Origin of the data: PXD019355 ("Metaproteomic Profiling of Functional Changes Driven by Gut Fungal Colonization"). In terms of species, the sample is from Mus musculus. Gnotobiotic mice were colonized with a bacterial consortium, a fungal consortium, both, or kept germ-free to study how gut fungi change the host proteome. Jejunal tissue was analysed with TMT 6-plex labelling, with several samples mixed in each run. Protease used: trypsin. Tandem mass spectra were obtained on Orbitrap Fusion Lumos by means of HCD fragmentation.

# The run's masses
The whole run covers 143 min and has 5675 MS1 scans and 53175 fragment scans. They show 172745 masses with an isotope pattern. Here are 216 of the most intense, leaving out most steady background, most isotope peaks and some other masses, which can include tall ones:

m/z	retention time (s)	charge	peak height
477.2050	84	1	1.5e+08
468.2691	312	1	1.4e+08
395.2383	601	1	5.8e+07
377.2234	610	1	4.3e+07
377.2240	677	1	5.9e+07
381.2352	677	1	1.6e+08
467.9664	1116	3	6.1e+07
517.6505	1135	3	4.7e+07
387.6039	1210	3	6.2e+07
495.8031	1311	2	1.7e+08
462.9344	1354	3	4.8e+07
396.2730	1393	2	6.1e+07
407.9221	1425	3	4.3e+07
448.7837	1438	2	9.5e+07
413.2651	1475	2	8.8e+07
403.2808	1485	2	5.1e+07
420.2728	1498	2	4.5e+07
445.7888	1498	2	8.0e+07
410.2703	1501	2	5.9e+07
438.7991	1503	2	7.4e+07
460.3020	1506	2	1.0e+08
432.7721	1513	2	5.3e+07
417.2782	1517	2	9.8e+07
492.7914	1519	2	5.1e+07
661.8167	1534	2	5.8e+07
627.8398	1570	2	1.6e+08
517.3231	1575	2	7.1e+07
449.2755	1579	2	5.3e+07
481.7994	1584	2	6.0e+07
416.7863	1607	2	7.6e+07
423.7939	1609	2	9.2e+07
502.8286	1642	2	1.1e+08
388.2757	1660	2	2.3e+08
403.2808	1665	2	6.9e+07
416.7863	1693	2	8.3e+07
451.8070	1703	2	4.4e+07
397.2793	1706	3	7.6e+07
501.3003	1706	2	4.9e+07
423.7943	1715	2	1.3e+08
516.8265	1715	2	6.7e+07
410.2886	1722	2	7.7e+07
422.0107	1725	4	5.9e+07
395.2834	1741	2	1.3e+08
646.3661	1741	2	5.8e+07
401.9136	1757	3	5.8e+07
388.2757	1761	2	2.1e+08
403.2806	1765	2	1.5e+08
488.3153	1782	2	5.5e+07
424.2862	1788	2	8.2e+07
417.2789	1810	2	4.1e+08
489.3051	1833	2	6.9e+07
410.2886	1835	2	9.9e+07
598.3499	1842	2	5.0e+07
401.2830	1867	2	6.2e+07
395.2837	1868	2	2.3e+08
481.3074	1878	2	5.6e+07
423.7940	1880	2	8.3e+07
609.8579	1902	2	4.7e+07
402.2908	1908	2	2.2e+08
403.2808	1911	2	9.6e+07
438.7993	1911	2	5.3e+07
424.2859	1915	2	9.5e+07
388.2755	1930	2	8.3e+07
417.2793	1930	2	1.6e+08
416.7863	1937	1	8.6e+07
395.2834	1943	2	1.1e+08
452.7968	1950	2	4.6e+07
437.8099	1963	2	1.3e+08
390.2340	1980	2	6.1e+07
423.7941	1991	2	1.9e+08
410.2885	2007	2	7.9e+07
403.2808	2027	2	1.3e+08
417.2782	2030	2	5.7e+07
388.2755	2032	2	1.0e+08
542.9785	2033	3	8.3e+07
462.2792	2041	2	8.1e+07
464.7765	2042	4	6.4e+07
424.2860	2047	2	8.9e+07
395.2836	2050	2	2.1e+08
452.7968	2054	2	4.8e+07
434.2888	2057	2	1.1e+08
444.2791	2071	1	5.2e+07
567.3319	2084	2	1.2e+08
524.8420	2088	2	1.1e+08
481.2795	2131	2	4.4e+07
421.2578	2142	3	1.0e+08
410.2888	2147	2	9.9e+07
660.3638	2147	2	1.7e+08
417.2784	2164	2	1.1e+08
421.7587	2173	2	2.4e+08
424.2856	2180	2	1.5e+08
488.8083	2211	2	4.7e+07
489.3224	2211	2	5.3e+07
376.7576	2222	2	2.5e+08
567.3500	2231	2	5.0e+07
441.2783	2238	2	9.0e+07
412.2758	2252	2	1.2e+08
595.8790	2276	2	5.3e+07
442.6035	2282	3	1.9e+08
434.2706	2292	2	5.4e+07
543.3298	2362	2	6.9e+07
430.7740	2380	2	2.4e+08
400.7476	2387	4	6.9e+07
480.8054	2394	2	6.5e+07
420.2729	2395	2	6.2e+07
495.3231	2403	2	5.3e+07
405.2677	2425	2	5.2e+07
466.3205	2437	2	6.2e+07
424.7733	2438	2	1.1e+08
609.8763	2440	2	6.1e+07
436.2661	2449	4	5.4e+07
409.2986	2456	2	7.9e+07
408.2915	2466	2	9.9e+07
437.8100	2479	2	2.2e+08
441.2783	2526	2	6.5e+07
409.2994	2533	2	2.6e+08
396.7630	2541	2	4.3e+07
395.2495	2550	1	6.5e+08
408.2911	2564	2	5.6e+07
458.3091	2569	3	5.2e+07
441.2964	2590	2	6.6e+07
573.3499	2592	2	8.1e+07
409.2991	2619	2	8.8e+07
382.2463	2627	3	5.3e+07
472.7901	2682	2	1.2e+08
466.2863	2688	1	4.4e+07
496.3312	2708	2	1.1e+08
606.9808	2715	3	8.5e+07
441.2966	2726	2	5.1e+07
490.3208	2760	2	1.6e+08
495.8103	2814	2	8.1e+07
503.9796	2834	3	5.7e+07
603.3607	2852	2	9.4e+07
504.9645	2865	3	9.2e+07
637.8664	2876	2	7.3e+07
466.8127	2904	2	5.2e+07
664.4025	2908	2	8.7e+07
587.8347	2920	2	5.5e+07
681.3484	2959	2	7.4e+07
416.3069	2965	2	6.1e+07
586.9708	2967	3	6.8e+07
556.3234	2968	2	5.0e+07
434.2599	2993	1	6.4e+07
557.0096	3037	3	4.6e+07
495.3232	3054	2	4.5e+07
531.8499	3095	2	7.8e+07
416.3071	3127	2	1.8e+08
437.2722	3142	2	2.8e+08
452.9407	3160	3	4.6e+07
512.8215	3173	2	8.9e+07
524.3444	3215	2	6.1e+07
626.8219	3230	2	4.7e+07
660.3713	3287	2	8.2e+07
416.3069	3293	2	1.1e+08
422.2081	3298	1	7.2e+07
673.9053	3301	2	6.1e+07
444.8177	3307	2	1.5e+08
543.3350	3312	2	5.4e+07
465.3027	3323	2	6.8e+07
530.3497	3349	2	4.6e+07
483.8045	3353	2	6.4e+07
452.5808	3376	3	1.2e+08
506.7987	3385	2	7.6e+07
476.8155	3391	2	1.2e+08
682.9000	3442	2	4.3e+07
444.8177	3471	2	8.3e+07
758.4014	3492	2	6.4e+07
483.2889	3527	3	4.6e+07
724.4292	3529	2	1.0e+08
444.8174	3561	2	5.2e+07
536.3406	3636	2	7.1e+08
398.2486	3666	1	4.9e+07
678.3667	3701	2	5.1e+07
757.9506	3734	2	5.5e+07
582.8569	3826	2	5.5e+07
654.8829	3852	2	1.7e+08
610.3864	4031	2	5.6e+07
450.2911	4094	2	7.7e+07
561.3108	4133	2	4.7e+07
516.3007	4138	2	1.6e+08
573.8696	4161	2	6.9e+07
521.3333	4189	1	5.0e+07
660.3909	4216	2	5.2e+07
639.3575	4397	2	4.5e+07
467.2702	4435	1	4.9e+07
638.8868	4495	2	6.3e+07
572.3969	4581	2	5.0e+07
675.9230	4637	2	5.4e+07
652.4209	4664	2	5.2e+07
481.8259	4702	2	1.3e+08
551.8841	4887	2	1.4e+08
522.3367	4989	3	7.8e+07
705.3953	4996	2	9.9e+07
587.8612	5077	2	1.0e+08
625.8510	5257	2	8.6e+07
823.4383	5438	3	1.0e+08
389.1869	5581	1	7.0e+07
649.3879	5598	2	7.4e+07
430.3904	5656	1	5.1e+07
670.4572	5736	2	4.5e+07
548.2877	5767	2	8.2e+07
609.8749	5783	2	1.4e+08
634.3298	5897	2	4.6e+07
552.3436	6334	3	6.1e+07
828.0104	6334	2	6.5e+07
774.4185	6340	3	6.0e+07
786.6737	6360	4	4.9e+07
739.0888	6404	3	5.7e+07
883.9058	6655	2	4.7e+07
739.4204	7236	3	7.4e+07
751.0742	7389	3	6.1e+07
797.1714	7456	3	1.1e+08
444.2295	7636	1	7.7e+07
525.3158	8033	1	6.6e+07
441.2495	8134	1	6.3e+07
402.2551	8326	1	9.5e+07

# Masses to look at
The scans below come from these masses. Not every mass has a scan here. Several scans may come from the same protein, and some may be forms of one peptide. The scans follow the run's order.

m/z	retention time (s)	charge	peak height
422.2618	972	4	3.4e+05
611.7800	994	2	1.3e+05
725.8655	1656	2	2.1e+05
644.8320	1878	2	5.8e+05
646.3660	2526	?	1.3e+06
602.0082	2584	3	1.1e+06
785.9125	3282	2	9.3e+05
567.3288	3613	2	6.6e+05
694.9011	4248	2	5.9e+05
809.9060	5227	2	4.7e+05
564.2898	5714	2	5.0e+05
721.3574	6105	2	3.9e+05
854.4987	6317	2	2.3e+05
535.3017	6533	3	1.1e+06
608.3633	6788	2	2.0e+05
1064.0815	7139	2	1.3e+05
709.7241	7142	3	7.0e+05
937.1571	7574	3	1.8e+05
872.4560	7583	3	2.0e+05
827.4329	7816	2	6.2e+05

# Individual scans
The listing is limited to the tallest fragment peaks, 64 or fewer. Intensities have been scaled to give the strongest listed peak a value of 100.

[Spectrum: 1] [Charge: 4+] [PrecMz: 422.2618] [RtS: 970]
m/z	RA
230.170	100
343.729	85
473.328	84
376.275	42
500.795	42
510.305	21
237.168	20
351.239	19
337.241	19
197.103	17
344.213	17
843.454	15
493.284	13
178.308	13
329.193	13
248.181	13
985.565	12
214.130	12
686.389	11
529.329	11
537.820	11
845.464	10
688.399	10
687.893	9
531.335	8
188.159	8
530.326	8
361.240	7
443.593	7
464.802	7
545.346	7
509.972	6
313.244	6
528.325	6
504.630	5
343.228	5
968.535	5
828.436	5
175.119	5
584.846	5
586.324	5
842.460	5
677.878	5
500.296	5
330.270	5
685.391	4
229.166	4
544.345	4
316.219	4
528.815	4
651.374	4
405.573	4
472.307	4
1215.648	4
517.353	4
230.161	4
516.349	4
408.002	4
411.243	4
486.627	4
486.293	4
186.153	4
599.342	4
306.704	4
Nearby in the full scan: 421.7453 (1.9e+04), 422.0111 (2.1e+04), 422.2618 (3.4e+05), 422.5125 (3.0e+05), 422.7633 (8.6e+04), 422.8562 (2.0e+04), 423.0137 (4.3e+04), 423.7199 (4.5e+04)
Peak annotations: int. GR at 214.130 | whole tag at 230.170 | y(2)++ at 237.168 | y(3)-NH3++ at 306.704 | a(1)+ at 316.219 | y(7)+++ at 329.193 | y(4)++ at 343.729 | b(1)+ at 344.213 | b(2)++ at 351.239 | y(1)+ at 376.275 | y(2)+ at 473.328 | y(7)++ at 493.284 | b(5)++ at 500.795 | y(7)-NH3+ at 968.535 | y(7)+ at 985.565
Top candidate: (+229.16)-NK(+229.16)PSDGRPK(+229.16), probability 98%
Source protein: NADH dehydrogenase [ubiquinone] flavoprotein 1, mitochondrial (Ndufv1, Q91YT0)

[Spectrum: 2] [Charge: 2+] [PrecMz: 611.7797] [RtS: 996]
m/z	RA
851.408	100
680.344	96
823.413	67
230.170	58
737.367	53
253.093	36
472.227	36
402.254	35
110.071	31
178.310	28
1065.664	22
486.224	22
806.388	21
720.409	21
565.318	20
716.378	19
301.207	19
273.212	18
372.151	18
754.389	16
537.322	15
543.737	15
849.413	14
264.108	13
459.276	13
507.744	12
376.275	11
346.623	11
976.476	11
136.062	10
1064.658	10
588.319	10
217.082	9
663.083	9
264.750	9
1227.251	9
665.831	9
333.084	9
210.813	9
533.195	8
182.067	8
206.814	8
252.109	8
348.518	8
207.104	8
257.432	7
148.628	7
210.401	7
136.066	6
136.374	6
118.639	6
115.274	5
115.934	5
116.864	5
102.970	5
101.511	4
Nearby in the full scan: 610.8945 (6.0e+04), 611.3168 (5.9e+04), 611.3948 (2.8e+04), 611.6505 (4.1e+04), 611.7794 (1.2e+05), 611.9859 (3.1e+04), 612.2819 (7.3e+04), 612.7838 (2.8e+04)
Peak annotations: imm H at 110.071 | y(2)-H2O+ at 217.082 | whole tag at 230.170 | int. NH at 252.109 | int. HD at 253.093 | a(1)+ at 273.212 | b(1)+ at 301.207 | y(3)+ at 372.151 | b(2)+ at 402.254 | b(7)-NH3++ at 486.224 | a(3)+ at 537.322 | b(8)-NH3++ at 543.737 | b(3)+ at 565.318 | b(4)+ at 680.344 | b(5)+ at 737.367 | a(6)+ at 823.413 | b(6)+ at 851.408
Top candidate: (+229.16)-ATYDGNHDT, probability 98%
Source protein: ER lumen protein-retaining receptor 2 (Kdelr2, Q9CQM2) (or a close relative)

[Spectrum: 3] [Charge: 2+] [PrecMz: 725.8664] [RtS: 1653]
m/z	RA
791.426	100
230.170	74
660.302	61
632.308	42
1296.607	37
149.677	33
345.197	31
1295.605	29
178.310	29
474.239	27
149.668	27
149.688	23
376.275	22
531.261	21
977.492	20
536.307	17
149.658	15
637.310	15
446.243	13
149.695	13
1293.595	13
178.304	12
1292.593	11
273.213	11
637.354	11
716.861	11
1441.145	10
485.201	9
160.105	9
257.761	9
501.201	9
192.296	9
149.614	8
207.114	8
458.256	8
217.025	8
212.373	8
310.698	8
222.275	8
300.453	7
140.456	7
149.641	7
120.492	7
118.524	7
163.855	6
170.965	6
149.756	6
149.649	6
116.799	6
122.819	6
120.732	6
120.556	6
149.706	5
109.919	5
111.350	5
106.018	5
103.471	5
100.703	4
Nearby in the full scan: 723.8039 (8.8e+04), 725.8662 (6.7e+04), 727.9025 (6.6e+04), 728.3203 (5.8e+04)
Peak annotations: whole tag at 230.170 | b(1)+ at 345.197 | y(1)+ at 376.275 | a(2)+ at 446.243 | b(2)+ at 474.239 | b(3)+ at 531.261 | y(2)+ at 536.307 | a(4)+ at 632.308 | y(3)+ at 637.354 | b(4)+ at 660.302 | parent-H2O++ at 716.861 | y(5)+ at 791.426 | y(7)+ at 977.492
Top candidate: (+229.16)-DEGEPGTC(+57.02)K(+229.16), probability 99%
Source protein: NADH dehydrogenase [ubiquinone] flavoprotein 1, mitochondrial (Ndufv1, Q91YT0)

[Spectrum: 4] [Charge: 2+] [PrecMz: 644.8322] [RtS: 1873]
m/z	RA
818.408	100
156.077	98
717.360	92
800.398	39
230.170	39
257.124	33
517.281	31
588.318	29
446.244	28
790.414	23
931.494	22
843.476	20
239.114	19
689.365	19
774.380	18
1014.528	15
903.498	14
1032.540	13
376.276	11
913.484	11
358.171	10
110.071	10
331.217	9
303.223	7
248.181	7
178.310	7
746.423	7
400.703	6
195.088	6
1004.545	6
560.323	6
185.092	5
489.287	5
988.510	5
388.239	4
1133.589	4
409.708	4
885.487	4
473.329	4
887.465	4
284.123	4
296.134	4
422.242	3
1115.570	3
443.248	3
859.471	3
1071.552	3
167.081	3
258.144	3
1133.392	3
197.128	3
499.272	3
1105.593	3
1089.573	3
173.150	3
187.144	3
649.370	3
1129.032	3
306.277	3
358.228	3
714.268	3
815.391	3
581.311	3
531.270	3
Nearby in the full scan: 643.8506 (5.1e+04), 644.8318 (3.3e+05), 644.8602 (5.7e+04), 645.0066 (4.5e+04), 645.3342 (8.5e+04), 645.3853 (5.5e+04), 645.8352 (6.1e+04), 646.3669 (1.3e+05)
Peak annotations: imm H at 110.071 | y(1)+ at 156.077 | whole tag at 230.170 | y(2)-H2O+ at 239.114 | y(2)+ at 257.124 | a(1)+ at 303.223 | b(1)+ at 331.217 | y(3)+ at 358.171 | b(2)+ at 388.239 | a(3)+ at 489.287 | b(3)-H2O+ at 499.272 | b(3)+ at 517.281 | a(4)+ at 560.323 | b(4)+ at 588.318 | a(5)+ at 689.365 | b(5)+ at 717.360 | a(6)+ at 790.414 | b(6)-H2O+ at 800.398 | b(6)+ at 818.408 | a(7)+ at 903.498 | b(7)-H2O+ at 913.484 | b(7)+ at 931.494 | a(8)+ at 1004.545 | b(8)-H2O+ at 1014.528 | b(8)+ at 1032.540 | a(9)+ at 1105.593 | b(9)-H2O+ at 1115.570 | b(9)+ at 1133.589
Top candidate: (+229.16)-TGEAETITTH, probability 99%
Source protein: ER lumen protein-retaining receptor 2 (Kdelr2, Q9CQM2) (or a close relative)

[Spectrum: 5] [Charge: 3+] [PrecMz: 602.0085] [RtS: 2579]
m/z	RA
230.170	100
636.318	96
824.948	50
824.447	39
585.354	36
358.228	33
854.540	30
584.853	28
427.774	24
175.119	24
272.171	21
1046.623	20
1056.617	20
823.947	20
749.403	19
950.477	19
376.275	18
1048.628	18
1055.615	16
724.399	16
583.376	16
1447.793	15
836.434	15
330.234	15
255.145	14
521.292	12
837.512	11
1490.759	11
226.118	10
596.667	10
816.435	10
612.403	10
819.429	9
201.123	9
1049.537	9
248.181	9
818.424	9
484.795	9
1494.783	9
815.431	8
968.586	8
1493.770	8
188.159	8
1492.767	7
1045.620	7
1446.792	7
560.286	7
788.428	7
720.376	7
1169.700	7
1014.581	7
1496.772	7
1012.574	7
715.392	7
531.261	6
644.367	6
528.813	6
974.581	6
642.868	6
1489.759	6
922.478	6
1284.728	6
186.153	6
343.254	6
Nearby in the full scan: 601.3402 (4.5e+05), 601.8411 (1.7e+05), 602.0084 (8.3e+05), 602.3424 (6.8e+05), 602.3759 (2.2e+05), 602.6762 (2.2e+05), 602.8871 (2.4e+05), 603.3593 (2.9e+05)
Peak annotations: y(1)+ at 175.119 | int. IS at 201.123 | int. PQ at 226.118 | whole tag at 230.170 | y(2)-NH3+ at 255.145 | y(2)+ at 272.171 | a(1)+ at 330.234 | b(1)+ at 358.228 | y(5)++ at 427.774 | y(6)++ at 484.795 | b(2)+ at 521.292 | int. PQK(+229.16) at 583.376 | y(8)++ at 584.853 | y(8)++ iso1 at 585.354 | y(3)-NH3+ at 612.403 | b(3)+ at 636.318 | b(4)+ at 749.403 | b(5)-H2O+ at 818.424 | b(5)+ at 836.434 | y(5)-NH3+ at 837.512 | y(5)+ at 854.540 | a(6)+ at 922.478 | b(6)+ at 950.477 | y(6)+ at 968.586 | y(7)+ at 1055.615 | y(7)+ iso1 at 1056.617 | y(10)+ at 1446.792
Top candidate: (+229.16)-QYDISNPQK(+229.16)PR, probability 99%
Source protein: Methanethiol oxidase (Selenbp1, P17563) (or a close relative)

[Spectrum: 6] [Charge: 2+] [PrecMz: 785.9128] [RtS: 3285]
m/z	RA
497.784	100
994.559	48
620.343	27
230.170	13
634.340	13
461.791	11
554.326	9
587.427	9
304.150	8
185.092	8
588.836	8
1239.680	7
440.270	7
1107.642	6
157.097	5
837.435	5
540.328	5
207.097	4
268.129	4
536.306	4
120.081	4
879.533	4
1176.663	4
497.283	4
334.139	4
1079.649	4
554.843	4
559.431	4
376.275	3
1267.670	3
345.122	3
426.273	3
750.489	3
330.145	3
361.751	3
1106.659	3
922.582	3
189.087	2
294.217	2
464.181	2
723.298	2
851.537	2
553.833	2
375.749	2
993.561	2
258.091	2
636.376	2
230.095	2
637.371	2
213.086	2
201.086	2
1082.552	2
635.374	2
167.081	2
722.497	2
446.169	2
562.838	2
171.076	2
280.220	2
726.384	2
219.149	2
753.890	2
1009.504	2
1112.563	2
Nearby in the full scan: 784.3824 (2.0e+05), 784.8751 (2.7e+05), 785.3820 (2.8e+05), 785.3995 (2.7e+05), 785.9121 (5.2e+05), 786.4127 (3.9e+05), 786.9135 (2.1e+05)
Peak annotations: int. PS-CO at 157.097 | int. PS-H2O at 167.081 | int. PS at 185.092 | y(2)-H2O+ at 189.087 | y(2)+ at 207.097 | int. C(+57.02)P-CO at 230.095 | whole tag at 230.170 | int. C(+57.02)P at 258.091 | y(3)+ at 304.150 | int. C(+57.02)PS at 345.122 | y(4)-H2O+ at 446.169 | y(4)+ at 464.181 | b(4)++ at 497.784 | b(5)++ at 554.326 | a(1)+ at 559.431 | b(1)+ at 587.427 | b(6)++ at 634.340 | a(2)+ at 722.497 | b(8)++ at 726.384 | b(2)+ at 750.489 | a(3)+ at 851.537 | b(3)+ at 879.533 | b(4)+ at 994.559 | a(5)+ at 1079.649 | b(5)+ at 1107.642 | a(6)+ at 1239.680 | b(6)+ at 1267.670
Top candidate: (+229.16)-K(+229.16)YEDIC(+57.02)PST, probability 99%
Source protein: Eukaryotic translation initiation factor 5A-1 (Eif5a, P63242) (or a close relative)

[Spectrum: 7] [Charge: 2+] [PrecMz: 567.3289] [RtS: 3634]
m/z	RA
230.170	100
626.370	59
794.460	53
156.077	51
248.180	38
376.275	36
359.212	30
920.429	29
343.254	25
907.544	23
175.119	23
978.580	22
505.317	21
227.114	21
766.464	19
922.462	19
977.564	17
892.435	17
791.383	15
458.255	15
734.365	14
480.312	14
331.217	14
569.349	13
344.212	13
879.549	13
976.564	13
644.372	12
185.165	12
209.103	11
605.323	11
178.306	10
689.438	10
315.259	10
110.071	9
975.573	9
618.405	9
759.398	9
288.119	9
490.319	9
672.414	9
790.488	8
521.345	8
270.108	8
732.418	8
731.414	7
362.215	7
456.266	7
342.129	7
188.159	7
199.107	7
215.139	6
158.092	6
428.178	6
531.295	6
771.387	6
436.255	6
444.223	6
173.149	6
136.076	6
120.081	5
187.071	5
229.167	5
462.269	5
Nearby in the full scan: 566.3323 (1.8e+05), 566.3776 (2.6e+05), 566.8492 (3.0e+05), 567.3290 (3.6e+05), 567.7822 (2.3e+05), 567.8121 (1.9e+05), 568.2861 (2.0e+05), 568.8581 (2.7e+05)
Peak annotations: imm H at 110.071 | y(1)+ at 156.077 | y(2)-H2O+ at 209.103 | y(2)+ at 227.114 | whole tag at 230.170 | a(1)+ at 331.217 | b(1)+ at 359.212 | int. PLGPA at 436.255 | b(2)+ at 456.266 | b(3)+ at 569.349 | b(4)+ at 626.370 | a(6)+ at 766.464 | b(6)+ at 794.460 | a(7)+ at 879.549 | b(7)+ at 907.544 | b(8)+ at 978.580
Top candidate: (+229.16)-EPLGPALAH, probability 99%
Source protein: Methanethiol oxidase (Selenbp1, P17563) (or a close relative)

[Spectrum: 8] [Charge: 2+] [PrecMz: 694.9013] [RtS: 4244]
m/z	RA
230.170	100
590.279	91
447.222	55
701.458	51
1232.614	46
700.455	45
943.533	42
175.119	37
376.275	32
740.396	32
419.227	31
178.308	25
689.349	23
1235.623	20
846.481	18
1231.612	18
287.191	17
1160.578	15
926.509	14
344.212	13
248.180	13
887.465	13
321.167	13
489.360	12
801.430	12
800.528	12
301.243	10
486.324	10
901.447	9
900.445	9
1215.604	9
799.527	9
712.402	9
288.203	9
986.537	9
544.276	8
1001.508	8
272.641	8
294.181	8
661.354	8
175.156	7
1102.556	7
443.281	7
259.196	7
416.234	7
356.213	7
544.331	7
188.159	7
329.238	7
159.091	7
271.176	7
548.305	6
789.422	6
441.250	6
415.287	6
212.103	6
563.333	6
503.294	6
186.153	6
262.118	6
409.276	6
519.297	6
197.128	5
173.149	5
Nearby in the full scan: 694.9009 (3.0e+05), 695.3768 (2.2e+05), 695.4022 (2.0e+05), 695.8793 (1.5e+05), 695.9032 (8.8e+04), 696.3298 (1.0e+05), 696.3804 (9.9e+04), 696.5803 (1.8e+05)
Peak annotations: whole tag at 230.170 | b(1)+ at 344.212 | y(1)+ at 376.275 | y(2)+ at 489.360 | b(3)+ at 590.279 | a(4)+ at 661.354 | b(4)+ at 689.349 | y(4)+ at 700.455 | y(5)+ at 799.527 | b(6)+ at 900.445 | b(6)+ iso1 at 901.447
Top candidate: (+229.16)-NMDVPNIK(+229.16), probability 95%
Source protein: Eukaryotic translation initiation factor 5A-1 (Eif5a, P63242) (or a close relative)

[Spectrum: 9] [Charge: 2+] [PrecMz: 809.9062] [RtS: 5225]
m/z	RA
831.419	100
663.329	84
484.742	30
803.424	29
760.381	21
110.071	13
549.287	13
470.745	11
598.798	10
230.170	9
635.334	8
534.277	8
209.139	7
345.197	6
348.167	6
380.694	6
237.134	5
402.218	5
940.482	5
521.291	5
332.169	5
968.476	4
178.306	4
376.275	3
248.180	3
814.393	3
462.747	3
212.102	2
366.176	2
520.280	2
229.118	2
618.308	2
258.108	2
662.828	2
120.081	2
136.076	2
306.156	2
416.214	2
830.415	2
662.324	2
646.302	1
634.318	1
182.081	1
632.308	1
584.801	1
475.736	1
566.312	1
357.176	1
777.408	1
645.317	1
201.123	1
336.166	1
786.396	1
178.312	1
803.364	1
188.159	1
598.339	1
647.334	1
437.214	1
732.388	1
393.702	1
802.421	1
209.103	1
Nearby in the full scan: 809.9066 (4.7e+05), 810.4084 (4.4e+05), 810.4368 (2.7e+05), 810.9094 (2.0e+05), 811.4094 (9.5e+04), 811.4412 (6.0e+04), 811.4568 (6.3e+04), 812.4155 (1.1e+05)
Peak annotations: imm H at 110.071 | imm F at 120.081 | imm Y at 136.076 | y(1)+ at 182.081 | int. VE-CO at 201.123 | int. AH at 209.103 | int. HV-CO at 209.139 | int. NP at 212.102 | int. VE at 229.118 | whole tag at 230.170 | int. HV at 237.134 | int. EAG at 258.108 | int. PAH at 306.156 | b(1)+ at 345.197 | int. HVE-H2O at 348.167 | int. VEAG at 357.176 | int. HVE at 366.176 | b(2)+ at 402.218 | int. AHVE at 437.214 | b(7)-H2O++ at 475.736 | b(7)++ at 484.742 | a(3)+ at 521.291 | b(8)++ at 534.277 | b(3)+ at 549.287 | b(9)++ at 598.798 | b(10)++ at 634.318 | a(4)+ at 635.334 | b(4)-H2O+ at 645.317 | b(4)-NH3+ at 646.302 | b(11)++ at 662.828 | b(4)+ at 663.329 | a(5)+ at 732.388 | b(5)+ at 760.381 | a(6)+ at 803.424 | b(6)-NH3+ at 814.393 | b(6)+ at 831.419 | a(7)+ at 940.482 | b(7)+ at 968.476
Top candidate: (+229.16)-DGFNPAHVEAGLY, probability 99%
Source protein: Methanethiol oxidase (Selenbp1, P17563) (or a close relative)

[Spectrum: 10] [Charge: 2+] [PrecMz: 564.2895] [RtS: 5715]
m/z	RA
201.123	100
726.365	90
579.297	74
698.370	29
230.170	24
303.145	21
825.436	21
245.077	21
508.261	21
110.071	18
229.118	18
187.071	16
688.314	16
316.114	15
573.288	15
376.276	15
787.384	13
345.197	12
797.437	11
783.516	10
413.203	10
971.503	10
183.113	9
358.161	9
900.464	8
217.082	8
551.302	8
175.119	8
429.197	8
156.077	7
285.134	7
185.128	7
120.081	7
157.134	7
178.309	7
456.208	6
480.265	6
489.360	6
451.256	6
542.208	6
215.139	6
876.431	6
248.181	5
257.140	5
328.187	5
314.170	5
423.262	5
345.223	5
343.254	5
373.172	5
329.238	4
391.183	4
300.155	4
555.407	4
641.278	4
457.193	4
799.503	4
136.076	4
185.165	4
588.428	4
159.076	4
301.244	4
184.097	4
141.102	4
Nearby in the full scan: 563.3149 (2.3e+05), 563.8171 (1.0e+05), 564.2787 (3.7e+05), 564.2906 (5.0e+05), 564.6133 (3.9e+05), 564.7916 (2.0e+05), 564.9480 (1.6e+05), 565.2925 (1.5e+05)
Peak annotations: imm H at 110.071 | imm F at 120.081 | imm Y at 136.076 | whole tag at 230.170 | y(2)-H2O+ at 285.134 | y(2)+ at 303.145 | b(1)+ at 345.197 | a(2)+ at 480.265 | b(2)+ at 508.261 | a(3)+ at 551.302 | b(3)+ at 579.297 | a(4)+ at 698.370 | b(4)+ at 726.365 | a(5)+ at 797.437 | b(5)+ at 825.436
Top candidate: (+229.16)-DYAFVHF, probability 90%
Source protein: a variant or close relative of Heterogeneous nuclear ribonucleoprotein Q (Syncrip, Q7TMK9)

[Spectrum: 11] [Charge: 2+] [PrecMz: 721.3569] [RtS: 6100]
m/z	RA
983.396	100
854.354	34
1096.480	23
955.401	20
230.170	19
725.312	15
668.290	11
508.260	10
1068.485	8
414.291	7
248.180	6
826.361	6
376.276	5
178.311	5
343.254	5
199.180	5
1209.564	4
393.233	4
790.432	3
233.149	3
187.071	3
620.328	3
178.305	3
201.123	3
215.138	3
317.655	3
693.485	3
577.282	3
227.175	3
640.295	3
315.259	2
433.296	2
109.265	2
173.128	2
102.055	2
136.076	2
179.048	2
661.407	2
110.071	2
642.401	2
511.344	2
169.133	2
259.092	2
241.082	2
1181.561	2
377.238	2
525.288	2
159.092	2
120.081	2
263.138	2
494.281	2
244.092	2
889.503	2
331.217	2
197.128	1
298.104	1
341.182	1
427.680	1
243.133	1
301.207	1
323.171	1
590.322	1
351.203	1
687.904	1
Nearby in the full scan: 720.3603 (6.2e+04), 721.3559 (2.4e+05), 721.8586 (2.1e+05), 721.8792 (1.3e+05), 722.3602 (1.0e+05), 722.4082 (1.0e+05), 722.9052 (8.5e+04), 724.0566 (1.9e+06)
Peak annotations: y(1)-H2O+ at 102.055 | imm Y at 136.076 | int. GE at 187.071 | int. IL-CO at 199.180 | y(2)-H2O+ at 215.138 | int. IL at 227.175 | whole tag at 230.170 | y(2)+ at 233.149 | int. EE-H2O at 241.082 | int. EI at 243.133 | int. EE at 259.092 | b(1)+ at 393.233 | b(2)+ at 508.260 | a(3)+ at 640.295 | b(3)+ at 668.290 | b(4)+ at 725.312 | a(5)+ at 826.361 | b(5)+ at 854.354 | a(6)+ at 955.401 | b(6)+ at 983.396 | a(7)+ at 1068.485 | b(7)+ at 1096.480 | b(8)+ at 1209.564
Top candidate: (+229.16)-YDC(+57.02)GEEILIT, probability 99%
Source protein: Eukaryotic translation initiation factor 5A-1 (Eif5a, P63242)

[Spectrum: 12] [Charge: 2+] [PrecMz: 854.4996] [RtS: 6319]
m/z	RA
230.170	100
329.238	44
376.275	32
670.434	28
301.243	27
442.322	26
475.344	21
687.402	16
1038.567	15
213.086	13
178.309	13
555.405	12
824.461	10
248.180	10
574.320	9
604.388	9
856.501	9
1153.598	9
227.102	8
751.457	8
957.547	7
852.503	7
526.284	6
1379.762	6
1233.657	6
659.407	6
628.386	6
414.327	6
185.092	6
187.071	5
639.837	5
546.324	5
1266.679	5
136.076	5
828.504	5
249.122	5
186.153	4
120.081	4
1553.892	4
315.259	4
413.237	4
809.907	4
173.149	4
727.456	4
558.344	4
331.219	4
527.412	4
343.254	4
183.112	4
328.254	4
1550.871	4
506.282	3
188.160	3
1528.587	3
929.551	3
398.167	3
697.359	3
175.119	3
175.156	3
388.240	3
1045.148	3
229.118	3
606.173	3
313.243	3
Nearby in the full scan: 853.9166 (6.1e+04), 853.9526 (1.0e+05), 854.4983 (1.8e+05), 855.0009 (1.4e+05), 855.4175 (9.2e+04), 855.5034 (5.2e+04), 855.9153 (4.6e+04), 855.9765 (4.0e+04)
Peak annotations: imm F at 120.081 | int. GE at 187.071 | int. LD at 229.118 | whole tag at 230.170 | int. TF at 249.122 | a(1)+ at 301.243 | b(1)+ at 329.238 | y(1)+ at 376.275 | a(2)+ at 414.327 | b(2)+ at 442.322 | y(2)+ at 475.344 | a(3)+ at 527.412 | b(3)+ at 555.405 | y(3)+ at 604.388 | b(4)+ at 670.434 | b(5)+ at 727.456 | y(4)+ at 751.457 | a(6)+ at 828.504 | y(5)+ at 852.503 | b(6)+ at 856.501 | a(7)+ at 929.551 | b(7)+ at 957.547 | y(7)+ at 1038.567 | y(8)+ at 1153.598 | b(9)+ at 1233.657 | y(9)+ at 1266.679 | y(10)+ at 1379.762
Top candidate: (+229.16)-VLLDGETFEVK(+229.16), probability 99%
Source protein: Methanethiol oxidase (Selenbp1, P17563) (or a close relative)

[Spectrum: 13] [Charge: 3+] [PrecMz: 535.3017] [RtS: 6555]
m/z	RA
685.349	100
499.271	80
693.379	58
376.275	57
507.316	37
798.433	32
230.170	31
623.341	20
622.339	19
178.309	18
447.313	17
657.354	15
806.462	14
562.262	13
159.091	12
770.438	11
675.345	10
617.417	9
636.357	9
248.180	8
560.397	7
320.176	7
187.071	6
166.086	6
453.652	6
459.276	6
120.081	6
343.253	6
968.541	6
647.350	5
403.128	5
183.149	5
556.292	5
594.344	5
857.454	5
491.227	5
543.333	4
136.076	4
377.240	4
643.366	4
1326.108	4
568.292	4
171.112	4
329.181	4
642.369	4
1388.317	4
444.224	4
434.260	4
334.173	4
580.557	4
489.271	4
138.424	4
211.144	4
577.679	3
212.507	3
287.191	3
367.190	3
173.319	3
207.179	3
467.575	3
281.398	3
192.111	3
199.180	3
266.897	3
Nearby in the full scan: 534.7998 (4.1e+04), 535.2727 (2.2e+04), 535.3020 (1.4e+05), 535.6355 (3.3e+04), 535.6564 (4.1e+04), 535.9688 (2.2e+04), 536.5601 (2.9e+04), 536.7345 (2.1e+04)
Peak annotations: imm W at 159.091 | int. LG at 171.112 | int. GE at 187.071 | whole tag at 230.170 | b(1)+ at 287.191 | y(1)+ at 376.275 | b(3)+ at 499.271 | y(2)+ at 507.316 | y(3)+ at 636.357 | a(4)+ at 657.354 | b(4)+ at 685.349 | y(4)+ at 693.379 | a(5)+ at 770.438 | b(5)+ at 798.433 | y(5)+ at 806.462 | b(7)+ at 968.541
Top candidate: (+229.16)-GPDWILGEMK(+229.16), probability 99%
Source protein: NADH dehydrogenase [ubiquinone] flavoprotein 1, mitochondrial (Ndufv1, Q91YT0)

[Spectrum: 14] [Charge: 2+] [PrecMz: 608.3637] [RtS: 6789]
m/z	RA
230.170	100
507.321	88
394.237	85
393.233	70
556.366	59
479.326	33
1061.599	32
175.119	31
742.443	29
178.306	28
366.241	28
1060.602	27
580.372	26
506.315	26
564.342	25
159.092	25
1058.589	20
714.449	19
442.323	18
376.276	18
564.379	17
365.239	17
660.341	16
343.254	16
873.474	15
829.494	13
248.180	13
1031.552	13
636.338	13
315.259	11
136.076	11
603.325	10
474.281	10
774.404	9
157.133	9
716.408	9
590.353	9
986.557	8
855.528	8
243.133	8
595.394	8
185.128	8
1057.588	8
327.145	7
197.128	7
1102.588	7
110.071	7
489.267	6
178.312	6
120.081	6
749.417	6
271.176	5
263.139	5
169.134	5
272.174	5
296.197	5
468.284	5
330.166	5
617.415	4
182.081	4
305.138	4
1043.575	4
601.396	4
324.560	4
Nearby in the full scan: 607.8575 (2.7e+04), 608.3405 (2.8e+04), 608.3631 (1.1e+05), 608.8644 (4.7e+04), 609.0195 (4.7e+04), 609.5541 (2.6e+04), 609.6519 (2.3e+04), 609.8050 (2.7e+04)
Peak annotations: imm W at 159.092 | y(1)+ at 175.119 | whole tag at 230.170 | a(1)+ at 315.259 | b(1)+ at 343.254 | b(2)+ at 442.323 | y(3)+ at 474.281 | b(3)+ at 556.366 | a(4)+ at 714.449 | b(4)+ at 742.443 | y(5)+ at 774.404 | b(5)+ at 855.528 | y(6)+ at 873.474
Top candidate: (+229.16)-LVNWIWR, probability 98%
Source protein: ER lumen protein-retaining receptor 2 (Kdelr2, Q9CQM2)

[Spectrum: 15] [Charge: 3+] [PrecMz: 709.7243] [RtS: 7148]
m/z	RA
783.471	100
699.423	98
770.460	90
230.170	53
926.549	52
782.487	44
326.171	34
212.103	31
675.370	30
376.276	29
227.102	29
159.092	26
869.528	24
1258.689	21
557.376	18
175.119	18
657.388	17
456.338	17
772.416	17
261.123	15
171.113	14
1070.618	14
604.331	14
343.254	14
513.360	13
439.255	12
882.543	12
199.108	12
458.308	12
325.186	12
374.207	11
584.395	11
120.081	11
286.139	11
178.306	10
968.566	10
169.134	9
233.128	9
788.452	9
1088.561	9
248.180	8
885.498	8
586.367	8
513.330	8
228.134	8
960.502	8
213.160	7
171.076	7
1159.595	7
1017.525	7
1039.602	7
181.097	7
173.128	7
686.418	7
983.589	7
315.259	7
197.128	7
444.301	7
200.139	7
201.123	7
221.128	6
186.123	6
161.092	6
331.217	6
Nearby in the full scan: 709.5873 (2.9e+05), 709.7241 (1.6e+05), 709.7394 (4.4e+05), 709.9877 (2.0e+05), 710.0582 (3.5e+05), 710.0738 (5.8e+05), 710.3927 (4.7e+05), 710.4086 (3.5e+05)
Peak annotations: imm W at 159.092 | y(1)+ at 175.119 | whole tag at 230.170 | b(1)+ at 331.217 | b(2)+ at 444.301 | y(4)+ at 458.308 | y(5)+ at 586.367 | b(3)+ at 604.331 | b(4)+ at 675.370 | y(7)+ at 782.487 | b(5)+ at 788.452 | b(7)+ at 960.502 | y(8)+ at 968.566 | b(8)+ at 1017.525 | y(9)+ at 1039.602 | b(9)+ at 1088.561 | b(10)+ at 1159.595
Top candidate: (+229.16)-TIC(+57.02)ALGDGAAWPVQGLIR, probability 99%
Source protein: NADH dehydrogenase [ubiquinone] flavoprotein 1, mitochondrial (Ndufv1, Q91YT0)

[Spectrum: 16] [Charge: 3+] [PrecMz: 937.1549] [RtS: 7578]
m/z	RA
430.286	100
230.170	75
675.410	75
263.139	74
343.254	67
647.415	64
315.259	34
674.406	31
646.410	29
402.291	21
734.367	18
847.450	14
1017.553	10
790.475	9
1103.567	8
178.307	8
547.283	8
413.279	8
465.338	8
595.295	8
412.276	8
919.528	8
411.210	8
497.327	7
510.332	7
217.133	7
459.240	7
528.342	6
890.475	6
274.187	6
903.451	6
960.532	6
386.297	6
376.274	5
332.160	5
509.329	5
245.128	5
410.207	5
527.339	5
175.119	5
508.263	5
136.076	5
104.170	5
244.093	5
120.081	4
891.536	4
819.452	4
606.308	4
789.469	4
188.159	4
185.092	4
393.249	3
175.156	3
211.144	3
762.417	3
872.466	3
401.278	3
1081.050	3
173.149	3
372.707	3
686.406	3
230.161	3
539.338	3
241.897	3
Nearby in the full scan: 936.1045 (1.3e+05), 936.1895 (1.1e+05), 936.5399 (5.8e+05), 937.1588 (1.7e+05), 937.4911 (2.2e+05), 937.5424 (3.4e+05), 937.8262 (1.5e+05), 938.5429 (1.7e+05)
Peak annotations: imm F at 120.081 | imm Y at 136.076 | y(1)+ at 175.119 | whole tag at 230.170 | y(2)+ at 274.187 | b(2)+ at 459.240 | y(5)+ at 547.283 | b(3)+ at 606.308 | b(4)+ at 734.367 | a(5)+ at 819.452 | b(5)+ at 847.450 | y(8)+ at 903.451 | b(6)+ at 960.532 | b(7)+ at 1017.553 | y(10)+ at 1103.567
Top candidate: (+229.16)-NDFQLIGIQDGYLSLLQDSGEVR, probability 90%
Source protein: Eukaryotic translation initiation factor 5A-1 (Eif5a, P63242)

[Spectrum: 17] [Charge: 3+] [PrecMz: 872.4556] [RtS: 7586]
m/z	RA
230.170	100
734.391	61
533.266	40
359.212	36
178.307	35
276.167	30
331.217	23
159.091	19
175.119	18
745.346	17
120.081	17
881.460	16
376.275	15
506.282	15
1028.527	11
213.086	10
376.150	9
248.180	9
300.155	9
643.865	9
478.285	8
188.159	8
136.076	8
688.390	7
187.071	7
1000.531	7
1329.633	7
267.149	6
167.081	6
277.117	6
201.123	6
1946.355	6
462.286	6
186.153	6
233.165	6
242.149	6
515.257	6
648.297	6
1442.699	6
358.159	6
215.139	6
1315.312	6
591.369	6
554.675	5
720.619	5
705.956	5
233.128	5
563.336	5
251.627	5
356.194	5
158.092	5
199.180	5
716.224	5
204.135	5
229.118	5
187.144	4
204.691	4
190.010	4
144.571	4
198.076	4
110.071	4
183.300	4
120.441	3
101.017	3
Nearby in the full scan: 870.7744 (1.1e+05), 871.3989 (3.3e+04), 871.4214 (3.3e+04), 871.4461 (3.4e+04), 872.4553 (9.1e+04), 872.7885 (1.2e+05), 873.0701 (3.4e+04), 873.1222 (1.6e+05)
Peak annotations: imm F at 120.081 | y(1)-NH3+ at 158.092 | imm W at 159.091 | y(1)+ at 175.119 | int. LD-CO at 201.123 | int. PD at 213.086 | int. LD at 229.118 | whole tag at 230.170 | y(2)+ at 276.167 | int. DIA at 300.155 | a(1)+ at 331.217 | b(1)+ at 359.212 | a(2)+ at 478.285 | b(2)+ at 506.282 | y(4)-H2O+ at 515.257 | y(4)+ at 533.266 | a(3)+ at 591.369 | y(9)++ at 643.865 | y(5)+ at 648.297 | b(4)+ at 734.391 | y(6)+ at 745.346 | b(5)+ at 881.460 | a(6)+ at 1000.531 | b(6)+ at 1028.527 | b(8)+ at 1329.633
Top candidate: (+229.16)-EFLDFFWDIAK(+229.16)PDQETR, probability 99%
Source protein: Myb-binding protein 1A (Mybbp1a, Q7TPV4)

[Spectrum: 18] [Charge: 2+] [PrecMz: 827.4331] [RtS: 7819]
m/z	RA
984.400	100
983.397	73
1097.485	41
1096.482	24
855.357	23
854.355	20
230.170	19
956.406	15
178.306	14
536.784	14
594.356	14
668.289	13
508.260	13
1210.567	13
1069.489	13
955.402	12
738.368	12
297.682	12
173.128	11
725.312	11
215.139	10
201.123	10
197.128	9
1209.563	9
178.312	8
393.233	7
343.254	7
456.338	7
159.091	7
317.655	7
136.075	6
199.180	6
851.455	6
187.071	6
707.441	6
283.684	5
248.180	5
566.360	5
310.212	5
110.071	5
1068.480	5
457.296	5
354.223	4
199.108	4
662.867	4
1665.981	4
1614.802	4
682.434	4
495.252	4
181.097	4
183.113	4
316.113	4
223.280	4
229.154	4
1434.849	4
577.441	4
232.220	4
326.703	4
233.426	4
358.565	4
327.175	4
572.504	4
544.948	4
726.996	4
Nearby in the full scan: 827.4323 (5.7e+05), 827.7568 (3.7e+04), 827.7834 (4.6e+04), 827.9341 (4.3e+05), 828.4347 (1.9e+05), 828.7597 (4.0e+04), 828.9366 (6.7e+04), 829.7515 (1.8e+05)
Against scan 11, the neutral mass is about 212.15 Da heavier. Recurring here: that scan's b(1)+, b(2)+, b(3)+, b(4)+, b(5)+, b(6)+, b(7)+ and b(8)+.
Peak annotations: imm Y at 136.075 | whole tag at 230.170 | int. GEE at 316.113 | b(1)+ at 393.233 | b(2)+ at 508.260 | b(3)+ at 668.289 | b(4)+ at 725.312 | b(5)+ at 854.355 | a(6)+ at 955.402 | b(6)+ at 983.397 | a(7)+ at 1068.480 | b(7)+ at 1096.482 | b(8)+ at 1209.563
Top candidate: (+229.16)-YDC(+57.02)GEEILITVL, probability 99%
Source protein: Eukaryotic translation initiation factor 5A-1 (Eif5a, P63242)

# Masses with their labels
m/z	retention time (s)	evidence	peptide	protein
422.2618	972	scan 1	(+229.16)-NK(+229.16)PSDGRPK(+229.16)	Ndufv1
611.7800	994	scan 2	(+229.16)-ATYDGNHDT	Kdelr2 (or a close relative)
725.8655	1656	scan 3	(+229.16)-DEGEPGTC(+57.02)K(+229.16)	Ndufv1
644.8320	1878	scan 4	(+229.16)-TGEAETITTH	Kdelr2 (or a close relative)
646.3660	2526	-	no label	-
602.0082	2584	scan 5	(+229.16)-QYDISNPQK(+229.16)PR	Selenbp1 (or a close relative)
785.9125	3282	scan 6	(+229.16)-K(+229.16)YEDIC(+57.02)PST	Eif5a (or a close relative)
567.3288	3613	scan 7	(+229.16)-EPLGPALAH	Selenbp1 (or a close relative)
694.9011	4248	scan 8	(+229.16)-NMDVPNIK(+229.16)	Eif5a (or a close relative)
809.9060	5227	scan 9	(+229.16)-DGFNPAHVEAGLY	Selenbp1 (or a close relative)
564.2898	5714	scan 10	(+229.16)-DYAFVHF	a variant or close relative of Syncrip
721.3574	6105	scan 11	(+229.16)-YDC(+57.02)GEEILIT	Eif5a
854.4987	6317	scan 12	(+229.16)-VLLDGETFEVK(+229.16)	Selenbp1 (or a close relative)
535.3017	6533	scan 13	(+229.16)-GPDWILGEMK(+229.16)	Ndufv1
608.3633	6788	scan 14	(+229.16)-LVNWIWR	Kdelr2
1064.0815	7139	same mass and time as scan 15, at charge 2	(+229.16)-TIC(+57.02)ALGDGAAWPVQGLIR	Ndufv1
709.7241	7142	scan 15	(+229.16)-TIC(+57.02)ALGDGAAWPVQGLIR	Ndufv1
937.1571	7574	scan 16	(+229.16)-NDFQLIGIQDGYLSLLQDSGEVR	Eif5a
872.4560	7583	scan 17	(+229.16)-EFLDFFWDIAK(+229.16)PDQETR	Mybbp1a
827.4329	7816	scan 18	(+229.16)-YDC(+57.02)GEEILITVL	Eif5a

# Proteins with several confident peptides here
- Scans 1, 3, 13 and 15: 4 peptides of NADH dehydrogenase [ubiquinone] flavoprotein 1, mitochondrial (Ndufv1, Q91YT0). These scans cover residues 72-81, 103-111, 118-126 and 423-440 of its 464 residues.
- Scans 2, 4 and 14: 3 peptides of ER lumen protein-retaining receptor 2 (Kdelr2, Q9CQM2). These scans cover residues 84-92, 141-150 and 163-169 of its 212 residues. 2 of the peptides could also come from a close relative.
- Scans 5, 7, 9 and 12: 4 peptides of Methanethiol oxidase (Selenbp1, P17563). These scans cover residues 164-174, 212-224, 334-344 and 449-457 of its 472 residues. Each could also come from a close relative.
- Scans 6, 8, 11, 16 and 18: 5 peptides of Eukaryotic translation initiation factor 5A-1 (Eif5a, P63242). These scans cover residues 68-76, 78-85, 87-109 and 127-138 of its 154 residues. 2 of the peptides could also come from a close relative.